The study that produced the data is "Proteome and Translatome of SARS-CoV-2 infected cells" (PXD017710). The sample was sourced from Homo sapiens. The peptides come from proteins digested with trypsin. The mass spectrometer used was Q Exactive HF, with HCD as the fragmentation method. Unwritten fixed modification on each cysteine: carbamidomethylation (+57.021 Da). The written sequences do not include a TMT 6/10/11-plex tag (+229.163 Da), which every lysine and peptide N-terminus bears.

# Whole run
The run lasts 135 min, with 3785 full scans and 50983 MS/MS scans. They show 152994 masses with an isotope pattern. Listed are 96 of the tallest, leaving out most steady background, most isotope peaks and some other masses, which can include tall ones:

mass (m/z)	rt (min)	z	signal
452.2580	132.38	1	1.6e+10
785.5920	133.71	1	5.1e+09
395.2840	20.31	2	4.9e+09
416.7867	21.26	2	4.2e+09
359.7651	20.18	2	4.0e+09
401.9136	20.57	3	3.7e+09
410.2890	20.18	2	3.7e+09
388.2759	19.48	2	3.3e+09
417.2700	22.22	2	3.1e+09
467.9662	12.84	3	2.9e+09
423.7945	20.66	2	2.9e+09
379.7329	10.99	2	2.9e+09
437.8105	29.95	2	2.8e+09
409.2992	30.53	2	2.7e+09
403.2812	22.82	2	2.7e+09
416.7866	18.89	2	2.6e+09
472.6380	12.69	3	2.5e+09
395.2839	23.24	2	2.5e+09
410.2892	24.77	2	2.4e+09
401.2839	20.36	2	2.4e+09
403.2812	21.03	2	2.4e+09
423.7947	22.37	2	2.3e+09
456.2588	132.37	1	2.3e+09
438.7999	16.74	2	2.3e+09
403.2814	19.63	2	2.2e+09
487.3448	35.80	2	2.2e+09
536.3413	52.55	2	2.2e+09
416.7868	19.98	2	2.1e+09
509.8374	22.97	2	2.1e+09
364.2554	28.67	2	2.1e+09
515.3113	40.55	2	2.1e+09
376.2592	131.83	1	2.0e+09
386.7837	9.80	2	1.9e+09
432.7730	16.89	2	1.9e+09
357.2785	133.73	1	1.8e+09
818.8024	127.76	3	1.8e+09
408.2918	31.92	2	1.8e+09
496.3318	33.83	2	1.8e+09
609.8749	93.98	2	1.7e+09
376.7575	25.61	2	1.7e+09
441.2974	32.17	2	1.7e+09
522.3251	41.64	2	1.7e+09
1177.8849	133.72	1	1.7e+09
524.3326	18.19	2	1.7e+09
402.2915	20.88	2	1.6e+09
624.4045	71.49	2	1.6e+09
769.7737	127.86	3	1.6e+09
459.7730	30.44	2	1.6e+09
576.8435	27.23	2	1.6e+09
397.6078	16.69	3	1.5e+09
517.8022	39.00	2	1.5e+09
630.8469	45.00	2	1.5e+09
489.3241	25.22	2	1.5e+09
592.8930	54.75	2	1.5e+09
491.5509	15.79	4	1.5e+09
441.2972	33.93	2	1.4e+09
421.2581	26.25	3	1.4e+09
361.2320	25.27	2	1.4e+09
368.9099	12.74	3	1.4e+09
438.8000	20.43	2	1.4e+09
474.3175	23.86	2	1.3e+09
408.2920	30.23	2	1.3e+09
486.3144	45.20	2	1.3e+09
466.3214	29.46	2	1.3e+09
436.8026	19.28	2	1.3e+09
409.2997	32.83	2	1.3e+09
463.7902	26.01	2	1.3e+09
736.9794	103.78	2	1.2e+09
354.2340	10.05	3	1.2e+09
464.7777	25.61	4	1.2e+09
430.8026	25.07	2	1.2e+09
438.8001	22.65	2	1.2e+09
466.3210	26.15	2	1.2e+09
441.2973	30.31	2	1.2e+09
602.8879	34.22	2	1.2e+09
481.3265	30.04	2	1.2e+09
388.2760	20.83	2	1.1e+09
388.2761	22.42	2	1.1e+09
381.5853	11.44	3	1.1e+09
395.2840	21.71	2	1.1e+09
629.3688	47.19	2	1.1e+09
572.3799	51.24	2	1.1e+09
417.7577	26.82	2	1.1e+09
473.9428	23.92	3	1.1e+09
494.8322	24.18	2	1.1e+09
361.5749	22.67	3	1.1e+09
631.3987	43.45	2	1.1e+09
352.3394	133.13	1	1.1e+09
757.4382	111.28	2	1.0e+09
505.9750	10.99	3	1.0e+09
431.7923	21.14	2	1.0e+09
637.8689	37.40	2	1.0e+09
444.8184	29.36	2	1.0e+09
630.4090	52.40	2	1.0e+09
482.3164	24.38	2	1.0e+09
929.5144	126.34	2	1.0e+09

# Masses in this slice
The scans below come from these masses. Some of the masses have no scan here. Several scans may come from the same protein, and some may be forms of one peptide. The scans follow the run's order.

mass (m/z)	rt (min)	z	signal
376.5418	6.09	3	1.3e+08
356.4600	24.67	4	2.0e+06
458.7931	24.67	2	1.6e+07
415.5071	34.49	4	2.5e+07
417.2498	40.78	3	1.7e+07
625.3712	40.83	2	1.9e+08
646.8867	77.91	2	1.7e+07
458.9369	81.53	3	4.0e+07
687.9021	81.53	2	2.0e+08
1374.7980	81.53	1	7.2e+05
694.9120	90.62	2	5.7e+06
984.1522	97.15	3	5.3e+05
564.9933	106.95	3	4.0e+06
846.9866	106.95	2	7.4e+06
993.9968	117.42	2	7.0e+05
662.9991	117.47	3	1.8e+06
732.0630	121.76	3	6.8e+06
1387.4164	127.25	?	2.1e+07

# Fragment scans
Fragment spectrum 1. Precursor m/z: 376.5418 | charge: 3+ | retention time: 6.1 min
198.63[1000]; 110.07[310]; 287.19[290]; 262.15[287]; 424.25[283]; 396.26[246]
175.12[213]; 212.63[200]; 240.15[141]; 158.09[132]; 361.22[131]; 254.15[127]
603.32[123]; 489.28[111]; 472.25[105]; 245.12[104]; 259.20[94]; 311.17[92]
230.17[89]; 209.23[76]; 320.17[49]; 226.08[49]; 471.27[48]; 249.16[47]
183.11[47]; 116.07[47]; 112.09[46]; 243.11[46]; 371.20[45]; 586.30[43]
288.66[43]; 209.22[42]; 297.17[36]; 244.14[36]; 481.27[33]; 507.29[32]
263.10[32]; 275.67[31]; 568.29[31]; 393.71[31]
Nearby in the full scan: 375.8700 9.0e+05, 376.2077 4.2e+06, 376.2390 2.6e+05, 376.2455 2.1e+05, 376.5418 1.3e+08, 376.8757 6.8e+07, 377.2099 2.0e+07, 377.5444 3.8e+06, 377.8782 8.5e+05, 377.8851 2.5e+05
Explained peaks: 175.12 is y1 +R | 262.15 is y2 +S | 361.22 is y3 +V | 489.28 is y4 +Q | 603.32 is y5 +N | 287.19 is b1 +G | 424.25 is b2 +H | 212.63 is b2²⁺ | 320.17 is b4²⁺ +TN | 158.09 is y1-NH3 | 244.14 is y2-H2O | 245.12 is y2-NH3 | 471.27 is y4-H2O | 472.25 is y4-NH3 | 586.30 is y5-NH3 | 507.29 is b3-H2O | 254.15 is b3-H2O²⁺ | 311.17 is b4-H2O²⁺ | 259.20 is a1 | 396.26 is a2 | 243.11 is internal NQ | 110.07 is imm H | 112.09 is imm R-NH3 | 230.17 is cleaved tag
Leading candidate: GHTNQVSR
P(correct): 99%
Alternatives: none close
Protein: WD repeat-containing protein 1 (WDR1, O75083)

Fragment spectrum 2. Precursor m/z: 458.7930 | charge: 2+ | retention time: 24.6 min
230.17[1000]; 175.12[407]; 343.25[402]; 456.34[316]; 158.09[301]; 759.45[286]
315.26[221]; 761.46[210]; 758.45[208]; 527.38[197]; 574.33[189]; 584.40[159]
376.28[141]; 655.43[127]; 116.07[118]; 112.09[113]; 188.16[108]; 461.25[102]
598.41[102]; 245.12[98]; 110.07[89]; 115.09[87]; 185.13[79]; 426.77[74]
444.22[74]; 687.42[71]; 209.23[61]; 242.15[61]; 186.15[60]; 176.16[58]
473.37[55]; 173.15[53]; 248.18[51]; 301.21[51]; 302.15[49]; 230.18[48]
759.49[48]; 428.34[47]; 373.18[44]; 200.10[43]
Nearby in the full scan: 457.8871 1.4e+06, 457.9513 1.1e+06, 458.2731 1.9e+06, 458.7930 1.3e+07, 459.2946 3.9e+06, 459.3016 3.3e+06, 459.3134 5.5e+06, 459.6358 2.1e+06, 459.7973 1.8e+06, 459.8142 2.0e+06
Explained peaks: 175.12 is y1 +R | 461.25 is y5 | 574.33 is y6 +I | 343.25 is b1 +I | 456.34 is b2 +I | 527.38 is b3 +A | 598.41 is b4 +A | 655.43 is b5 +G | 158.09 is y1-NH3 | 245.12 is y2-NH3 | 302.15 is y3-NH3 | 373.18 is y4-NH3 | 444.22 is y5-NH3 | 315.26 is a1 | 428.34 is a2 | 185.13 is internal IA | 200.10 is internal AAG | 112.09 is imm R-NH3 | 230.17 is cleaved tag
Leading candidate: IIAAGSR
P(correct): 90%
Alternatives: ILAAGSR (5%)
These differ only by I and L, which have the same mass.
Protein: LLGL scribble cell polarity complex component 2 (LLGL2, Q6P1M3) (or a close relative)

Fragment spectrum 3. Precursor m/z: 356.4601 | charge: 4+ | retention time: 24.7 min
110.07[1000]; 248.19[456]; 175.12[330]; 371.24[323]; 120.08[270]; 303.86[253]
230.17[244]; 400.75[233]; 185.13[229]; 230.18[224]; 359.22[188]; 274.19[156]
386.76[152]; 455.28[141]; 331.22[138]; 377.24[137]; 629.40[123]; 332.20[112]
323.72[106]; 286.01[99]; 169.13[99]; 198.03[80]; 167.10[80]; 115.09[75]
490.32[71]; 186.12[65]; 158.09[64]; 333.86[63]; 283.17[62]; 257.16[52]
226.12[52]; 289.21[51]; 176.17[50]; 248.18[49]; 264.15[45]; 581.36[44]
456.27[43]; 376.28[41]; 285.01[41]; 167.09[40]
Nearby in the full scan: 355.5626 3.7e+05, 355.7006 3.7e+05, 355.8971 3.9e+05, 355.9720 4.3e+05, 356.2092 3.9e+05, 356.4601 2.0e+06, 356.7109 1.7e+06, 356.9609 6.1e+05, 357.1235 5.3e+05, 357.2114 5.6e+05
Explained peaks: 175.12 is y1 +R | 274.19 is y2 +V | 371.24 is y3 +P | 186.12 is y3²⁺ | 377.24 is b1 +F | 490.32 is b2 +L | 323.72 is b3²⁺ +R | 400.75 is b5²⁺ +PG | 158.09 is y1-NH3 | 257.16 is y2-NH3 | 629.40 is b3-NH3 | 110.07 is imm H | 120.08 is imm F | 230.17 is cleaved tag
Leading candidate: FLRPGHDPVR
P(correct): 99%
Alternatives: none close
Protein: LLGL scribble cell polarity complex component 2 (LLGL2, Q6P1M3)

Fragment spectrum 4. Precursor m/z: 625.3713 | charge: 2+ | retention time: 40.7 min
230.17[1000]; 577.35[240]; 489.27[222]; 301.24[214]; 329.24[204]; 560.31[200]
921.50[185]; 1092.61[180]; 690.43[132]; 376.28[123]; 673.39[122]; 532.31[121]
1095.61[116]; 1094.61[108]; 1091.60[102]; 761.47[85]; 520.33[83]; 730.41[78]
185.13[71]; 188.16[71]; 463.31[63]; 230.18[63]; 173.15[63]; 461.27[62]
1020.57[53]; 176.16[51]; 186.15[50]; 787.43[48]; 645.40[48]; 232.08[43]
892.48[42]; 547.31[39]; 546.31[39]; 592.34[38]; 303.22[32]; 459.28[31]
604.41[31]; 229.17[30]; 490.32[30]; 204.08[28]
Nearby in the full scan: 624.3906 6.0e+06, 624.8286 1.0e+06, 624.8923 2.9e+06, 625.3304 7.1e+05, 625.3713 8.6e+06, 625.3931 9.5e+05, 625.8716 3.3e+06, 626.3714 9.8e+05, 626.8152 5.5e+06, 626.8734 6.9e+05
Explained peaks: 376.28 is y1 +K | 463.31 is y2 +S | 520.33 is y3 +G | 577.35 is y4 +G | 690.43 is y5 +L | 761.47 is y6 +A | 921.50 is y7 +C | 329.24 is b1 +V | 489.27 is b2 +C | 560.31 is b3 +A | 673.39 is b4 +L | 730.41 is b5 +G | 787.43 is b6 +G | 301.24 is a1 | 461.27 is a2 | 532.31 is a3 | 645.40 is a4 | 185.13 is internal AL | 204.08 is internal CA-CO | 232.08 is internal CA | 230.17 is cleaved tag
Leading candidate: VCALGGSK
P(correct): 99%
Alternatives: none close
Protein: WD repeat-containing protein 1 (WDR1, O75083)

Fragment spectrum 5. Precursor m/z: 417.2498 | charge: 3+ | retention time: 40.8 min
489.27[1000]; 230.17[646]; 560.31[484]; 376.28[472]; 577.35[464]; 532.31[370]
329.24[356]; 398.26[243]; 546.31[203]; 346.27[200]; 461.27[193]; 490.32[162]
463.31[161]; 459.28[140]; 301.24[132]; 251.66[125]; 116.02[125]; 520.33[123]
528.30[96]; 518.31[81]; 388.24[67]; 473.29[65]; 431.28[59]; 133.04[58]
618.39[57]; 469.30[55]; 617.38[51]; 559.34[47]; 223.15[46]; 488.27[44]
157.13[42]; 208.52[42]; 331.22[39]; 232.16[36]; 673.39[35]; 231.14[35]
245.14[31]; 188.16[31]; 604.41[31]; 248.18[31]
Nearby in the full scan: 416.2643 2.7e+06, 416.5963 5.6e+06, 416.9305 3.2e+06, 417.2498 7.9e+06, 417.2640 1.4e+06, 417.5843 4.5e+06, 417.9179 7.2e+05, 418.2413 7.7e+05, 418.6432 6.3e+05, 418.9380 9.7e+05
The same neutral mass as scan 4, at another charge and at about the same time. The peaks in common include that scan's b1, b2, b3, b4, y1, y2, y3 and y4.
Explained peaks: 376.28 is y1 +K | 463.31 is y2 +S | 232.16 is y2²⁺ | 520.33 is y3 +G | 577.35 is y4 +G | 329.24 is b1 +V | 489.27 is b2 +C | 560.31 is b3 +A | 673.39 is b4 +L | 223.15 is y2-H2O²⁺ | 251.66 is y3-H2O²⁺ | 559.34 is y4-H2O | 301.24 is a1 | 461.27 is a2 | 532.31 is a3 | 133.04 is imm C(cam) | 230.17 is cleaved tag
Leading candidate: VCALGGSK
P(correct): 99%
Alternatives: none close
Protein: WD repeat-containing protein 1 (WDR1, O75083)

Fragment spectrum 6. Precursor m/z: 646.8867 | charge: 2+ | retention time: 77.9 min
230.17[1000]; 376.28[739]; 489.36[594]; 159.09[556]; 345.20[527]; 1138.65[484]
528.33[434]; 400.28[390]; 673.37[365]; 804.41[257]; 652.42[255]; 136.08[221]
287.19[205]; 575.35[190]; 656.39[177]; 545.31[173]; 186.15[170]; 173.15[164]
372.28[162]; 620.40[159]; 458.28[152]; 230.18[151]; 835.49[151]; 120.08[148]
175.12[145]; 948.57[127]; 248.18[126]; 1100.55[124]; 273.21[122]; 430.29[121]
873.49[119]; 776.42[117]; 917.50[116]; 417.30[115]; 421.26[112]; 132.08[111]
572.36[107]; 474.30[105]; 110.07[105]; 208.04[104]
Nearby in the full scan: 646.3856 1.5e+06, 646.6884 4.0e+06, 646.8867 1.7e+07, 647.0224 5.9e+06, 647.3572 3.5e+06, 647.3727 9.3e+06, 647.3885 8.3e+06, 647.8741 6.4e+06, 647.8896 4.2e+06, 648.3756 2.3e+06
Explained peaks: 376.28 is y1 +K | 489.36 is y2 +L | 620.40 is y3 +M | 835.49 is y5 +SQ | 948.57 is y6 +L | 345.20 is b1 +D | 458.28 is b2 +L | 545.31 is b3 +S | 673.37 is b4 +Q | 804.41 is b5 +M | 917.50 is b6 +L | 430.29 is a2 | 776.42 is a5 | 230.17 is cleaved tag
Leading candidate: DLSQMLK
P(correct): 80%
Alternatives: DLSQMIK (15%)
These differ only by I and L, which have the same mass.
Protein: Syntaxin-binding protein 1 (STXBP1, P61764) (or a close relative)

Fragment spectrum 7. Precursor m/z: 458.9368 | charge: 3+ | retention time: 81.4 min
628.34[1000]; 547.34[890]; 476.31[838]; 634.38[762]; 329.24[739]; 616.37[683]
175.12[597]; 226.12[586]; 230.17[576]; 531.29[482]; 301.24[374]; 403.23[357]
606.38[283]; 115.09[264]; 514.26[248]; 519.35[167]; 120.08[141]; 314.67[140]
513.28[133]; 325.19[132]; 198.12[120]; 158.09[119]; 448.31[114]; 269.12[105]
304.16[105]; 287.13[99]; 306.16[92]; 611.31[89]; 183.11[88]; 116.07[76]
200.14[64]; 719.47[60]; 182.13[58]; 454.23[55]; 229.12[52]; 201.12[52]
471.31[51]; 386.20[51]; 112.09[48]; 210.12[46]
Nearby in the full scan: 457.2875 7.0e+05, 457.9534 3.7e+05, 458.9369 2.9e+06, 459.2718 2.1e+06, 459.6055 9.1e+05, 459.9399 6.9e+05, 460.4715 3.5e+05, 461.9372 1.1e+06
Explained peaks: 175.12 is y1 +R | 304.16 is y2 +E | 403.23 is y3 +V | 531.29 is y4 +Q | 628.34 is y5 +P | 314.67 is y5²⁺ | 329.24 is b1 +V | 476.31 is b2 +F | 547.34 is b3 +A | 634.38 is b4 +S | 158.09 is y1-NH3 | 287.13 is y2-NH3 | 386.20 is y3-NH3 | 513.28 is y4-H2O | 514.26 is y4-NH3 | 611.31 is y5-NH3 | 306.16 is y5-NH3²⁺ | 616.37 is b4-H2O | 301.24 is a1 | 448.31 is a2 | 519.35 is a3 | 606.38 is a4 | 183.11 is internal SL-H2O | 198.12 is internal PQ-CO | 201.12 is internal SL | 226.12 is internal PQ | 229.12 is internal VE | 325.19 is internal PQV | 454.23 is internal PQVE | 112.09 is imm R-NH3 | 120.08 is imm F | 230.17 is cleaved tag
Leading candidate: VFASLPQVER
P(correct): 99%
Alternatives: none close
Protein: WD repeat-containing protein 1 (WDR1, O75083)

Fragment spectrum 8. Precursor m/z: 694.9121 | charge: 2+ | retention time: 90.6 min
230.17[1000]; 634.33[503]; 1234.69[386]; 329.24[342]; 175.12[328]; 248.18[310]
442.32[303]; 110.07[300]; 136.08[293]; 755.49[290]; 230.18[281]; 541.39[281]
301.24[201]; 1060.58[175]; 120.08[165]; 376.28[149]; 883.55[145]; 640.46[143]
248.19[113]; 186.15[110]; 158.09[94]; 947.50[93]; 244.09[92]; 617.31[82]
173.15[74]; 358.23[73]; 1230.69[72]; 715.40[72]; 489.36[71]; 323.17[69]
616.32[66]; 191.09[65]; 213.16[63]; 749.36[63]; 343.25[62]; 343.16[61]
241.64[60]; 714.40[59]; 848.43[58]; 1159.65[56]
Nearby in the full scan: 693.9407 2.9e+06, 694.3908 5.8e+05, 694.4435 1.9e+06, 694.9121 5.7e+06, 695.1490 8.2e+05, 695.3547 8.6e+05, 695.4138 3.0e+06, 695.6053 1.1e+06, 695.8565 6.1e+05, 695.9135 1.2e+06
Explained peaks: 175.12 is y1 +R | 634.33 is y5 | 749.36 is y6 +D | 848.43 is y7 +V | 947.50 is y8 +V | 1060.58 is y9 +L | 329.24 is b1 +V | 442.32 is b2 +L | 541.39 is b3 +V | 640.46 is b4 +V | 755.49 is b5 +D | 883.55 is b6 +Q | 158.09 is y1-NH3 | 616.32 is y5-H2O | 617.31 is y5-NH3 | 301.24 is a1 | 213.16 is internal LV | 244.09 is internal DQ | 343.16 is internal VDQ | 230.17 is cleaved tag
Leading candidate: VLVVDQLSMR
P(correct): 99%
Alternatives: none close
Protein: Syntaxin-binding protein 1 (STXBP1, P61764)

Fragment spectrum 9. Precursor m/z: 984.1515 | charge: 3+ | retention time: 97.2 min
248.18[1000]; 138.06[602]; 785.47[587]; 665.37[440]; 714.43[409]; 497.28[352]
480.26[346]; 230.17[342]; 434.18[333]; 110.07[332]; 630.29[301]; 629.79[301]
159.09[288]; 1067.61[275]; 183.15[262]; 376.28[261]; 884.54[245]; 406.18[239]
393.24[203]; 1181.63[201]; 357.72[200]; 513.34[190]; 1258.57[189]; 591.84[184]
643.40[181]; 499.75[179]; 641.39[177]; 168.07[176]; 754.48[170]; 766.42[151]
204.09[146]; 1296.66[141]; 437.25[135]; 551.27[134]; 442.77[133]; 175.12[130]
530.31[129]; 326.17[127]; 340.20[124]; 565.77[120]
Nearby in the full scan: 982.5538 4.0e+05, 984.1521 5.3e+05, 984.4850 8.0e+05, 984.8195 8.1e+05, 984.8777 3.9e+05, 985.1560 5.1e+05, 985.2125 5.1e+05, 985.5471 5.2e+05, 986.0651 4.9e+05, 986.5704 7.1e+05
Explained peaks: 175.12 is y1 +R | 497.28 is y4 +PPQ | 665.37 is y6 +PA | 766.42 is y7 +T | 1181.63 is y12 | 1296.66 is y13 +D | 499.75 is b7²⁺ | 1258.57 is b9 +ME | 629.79 is b9²⁺ | 480.26 is y4-NH3 | 326.17 is internal PID | 110.07 is imm H | 159.09 is imm W | 230.17 is cleaved tag | 630.29 is b9²⁺ M+1
Leading candidate: Q[Ammonia-loss]NAHFSTMEWPIDGGTSLTPAPPQR
P(correct): 20%
Alternatives: QN[Ammonia-loss]AHFSTMEWPIDGGTSLTPAPPQR (15%)
The peaks do not settle the modification site.
Protein: LLGL scribble cell polarity complex component 2 (LLGL2, Q6P1M3), if the peptide is right

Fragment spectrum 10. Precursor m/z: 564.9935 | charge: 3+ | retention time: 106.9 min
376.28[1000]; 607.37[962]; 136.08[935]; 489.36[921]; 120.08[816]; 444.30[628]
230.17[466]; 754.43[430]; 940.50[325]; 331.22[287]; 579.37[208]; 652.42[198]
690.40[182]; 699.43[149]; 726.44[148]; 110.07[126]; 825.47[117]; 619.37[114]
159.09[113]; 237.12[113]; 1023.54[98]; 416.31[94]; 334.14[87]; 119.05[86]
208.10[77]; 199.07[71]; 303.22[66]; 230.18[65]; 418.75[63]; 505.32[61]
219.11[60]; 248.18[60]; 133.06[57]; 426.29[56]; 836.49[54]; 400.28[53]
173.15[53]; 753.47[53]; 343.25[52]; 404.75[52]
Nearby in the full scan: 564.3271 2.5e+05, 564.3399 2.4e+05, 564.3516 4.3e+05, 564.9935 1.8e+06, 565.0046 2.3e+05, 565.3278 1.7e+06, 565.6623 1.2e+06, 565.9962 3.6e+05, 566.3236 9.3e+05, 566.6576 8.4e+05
Explained peaks: 376.28 is y1 +K | 489.36 is y2 +L | 652.42 is y3 +Y | 753.47 is y4 +T | 331.22 is b1 +T | 444.30 is b2 +L | 607.37 is b3 +Y | 754.43 is b4 +F | 825.47 is b5 +A | 940.50 is b6 +D | 426.29 is b2-H2O | 1023.54 is b7-H2O | 303.22 is a1 | 416.31 is a2 | 579.37 is a3 | 726.44 is a4 | 219.11 is internal FA | 334.14 is internal FAD | 120.08 is imm F | 136.08 is imm Y | 230.17 is cleaved tag
Leading candidate: TLYFADTYLK
P(correct): 99%
Alternatives: none close
Protein: LLGL scribble cell polarity complex component 2 (LLGL2, Q6P1M3)

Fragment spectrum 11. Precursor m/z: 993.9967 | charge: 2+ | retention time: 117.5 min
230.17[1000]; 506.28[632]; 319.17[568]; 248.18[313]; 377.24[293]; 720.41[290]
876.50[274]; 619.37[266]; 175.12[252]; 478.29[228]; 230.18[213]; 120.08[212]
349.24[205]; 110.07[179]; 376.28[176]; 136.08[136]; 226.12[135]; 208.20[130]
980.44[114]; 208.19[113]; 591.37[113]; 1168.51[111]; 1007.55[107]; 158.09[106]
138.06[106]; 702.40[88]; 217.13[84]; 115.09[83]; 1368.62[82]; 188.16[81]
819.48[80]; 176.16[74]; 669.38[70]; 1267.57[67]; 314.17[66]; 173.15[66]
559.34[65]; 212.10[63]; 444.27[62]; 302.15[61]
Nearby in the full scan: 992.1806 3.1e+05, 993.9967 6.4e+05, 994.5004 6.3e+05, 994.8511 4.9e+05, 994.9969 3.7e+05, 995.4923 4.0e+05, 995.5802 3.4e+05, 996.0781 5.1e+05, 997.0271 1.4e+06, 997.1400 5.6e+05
Explained peaks: 175.12 is y1 +R | 319.17 is y3 +GS | 980.44 is y10 | 1168.51 is y12 +GM | 1267.57 is y13 +V | 1368.62 is y14 +T | 377.24 is b1 +F | 506.28 is b2 +E | 619.37 is b3 +I | 720.41 is b4 +T | 819.48 is b5 +V | 876.50 is b6 +G | 1007.55 is b7 +M | 158.09 is y1-NH3 | 302.15 is y3-NH3 | 702.40 is b4-H2O | 349.24 is a1 | 478.29 is a2 | 591.37 is a3 | 120.08 is imm F | 230.17 is cleaved tag
Leading candidate: FEITVGMPFSSGADGSR
P(correct): 99%
Alternatives: none close
Protein: Wolframin (WFS1, O76024)

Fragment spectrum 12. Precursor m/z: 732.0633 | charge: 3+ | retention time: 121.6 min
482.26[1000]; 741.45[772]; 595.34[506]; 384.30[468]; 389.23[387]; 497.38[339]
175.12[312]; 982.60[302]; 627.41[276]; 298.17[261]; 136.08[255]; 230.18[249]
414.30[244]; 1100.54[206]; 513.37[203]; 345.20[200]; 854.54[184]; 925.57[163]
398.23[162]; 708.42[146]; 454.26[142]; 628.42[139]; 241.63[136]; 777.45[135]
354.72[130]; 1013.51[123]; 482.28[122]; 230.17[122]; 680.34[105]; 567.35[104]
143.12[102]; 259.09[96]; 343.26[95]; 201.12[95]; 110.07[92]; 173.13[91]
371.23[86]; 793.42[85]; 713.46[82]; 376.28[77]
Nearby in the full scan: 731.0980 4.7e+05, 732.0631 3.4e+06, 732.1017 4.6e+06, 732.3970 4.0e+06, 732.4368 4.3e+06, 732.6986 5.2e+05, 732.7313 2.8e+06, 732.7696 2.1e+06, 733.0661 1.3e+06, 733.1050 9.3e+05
Explained peaks: 175.12 is y1 +R | 680.34 is y5 | 793.42 is y6 +I | 1013.51 is y8 +GY | 1100.54 is y9 +S | 345.20 is b1 +D | 482.26 is b2 +H | 241.63 is b2²⁺ | 595.34 is b3 +L | 298.17 is b3²⁺ | 708.42 is b4 +L | 354.72 is b4²⁺ | 398.23 is b5²⁺ +S | 777.45 is b5-H2O | 389.23 is b5-H2O²⁺ | 482.28 is b7-H2O²⁺ | 454.26 is a2 | 567.35 is a3 | 173.13 is internal LS-CO | 201.12 is internal LS | 110.07 is imm H | 136.08 is imm Y | 230.17 is cleaved tag
Leading candidate: DHLLSVSLSGYINYLDR
P(correct): 99%
Alternatives: none close
Protein: WD repeat-containing protein 1 (WDR1, O75083)

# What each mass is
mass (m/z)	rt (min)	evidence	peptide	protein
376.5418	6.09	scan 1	GHTNQVSR	WDR1
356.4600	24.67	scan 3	FLRPGHDPVR	LLGL2
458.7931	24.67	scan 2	IIAAGSR	LLGL2 (or a close relative)
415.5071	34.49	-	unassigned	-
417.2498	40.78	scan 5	VCALGGSK	WDR1
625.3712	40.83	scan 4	VCALGGSK	WDR1
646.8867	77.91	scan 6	DLSQMLK (I or L uncertain)	STXBP1 (or a close relative)
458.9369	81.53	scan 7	VFASLPQVER	WDR1
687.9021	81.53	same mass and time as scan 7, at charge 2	VFASLPQVER	WDR1
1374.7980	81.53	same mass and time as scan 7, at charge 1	VFASLPQVER	WDR1
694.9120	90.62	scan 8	VLVVDQLSMR	STXBP1
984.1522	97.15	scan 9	Q[Ammonia-loss]NAHFSTMEWPIDGGTSLTPAPPQR (only a guess)	LLGL2, if the peptide is right
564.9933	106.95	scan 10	TLYFADTYLK	LLGL2
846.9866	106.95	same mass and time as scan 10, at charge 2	TLYFADTYLK	LLGL2
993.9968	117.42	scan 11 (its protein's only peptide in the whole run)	FEITVGMPFSSGADGSR	WFS1 (rests on one peptide)
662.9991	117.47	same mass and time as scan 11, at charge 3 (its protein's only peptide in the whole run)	FEITVGMPFSSGADGSR	WFS1 (rests on one peptide)
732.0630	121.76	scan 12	DHLLSVSLSGYINYLDR	WDR1
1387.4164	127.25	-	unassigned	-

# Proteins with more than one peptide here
- Scans 1, 4, 5, 7 and 12: 4 peptides of WD repeat-containing protein 1 (WDR1, O75083). These scans cover residues 8-17, 224-231, 290-306 and 363-370 of its 606 residues.
- Scans 2, 3 and 10: 3 peptides of LLGL scribble cell polarity complex component 2 (LLGL2, Q6P1M3). These scans cover residues 4-13, 404-410 and 715-724 of its 1020 residues. 1 of the peptides could also come from a close relative. Scan 9 may belong here too.
- Scans 6 and 8: 2 peptides of Syntaxin-binding protein 1 (STXBP1, P61764). These scans cover residues 30-39 and 326-332 of its 594 residues. 1 of the peptides could also come from a close relative.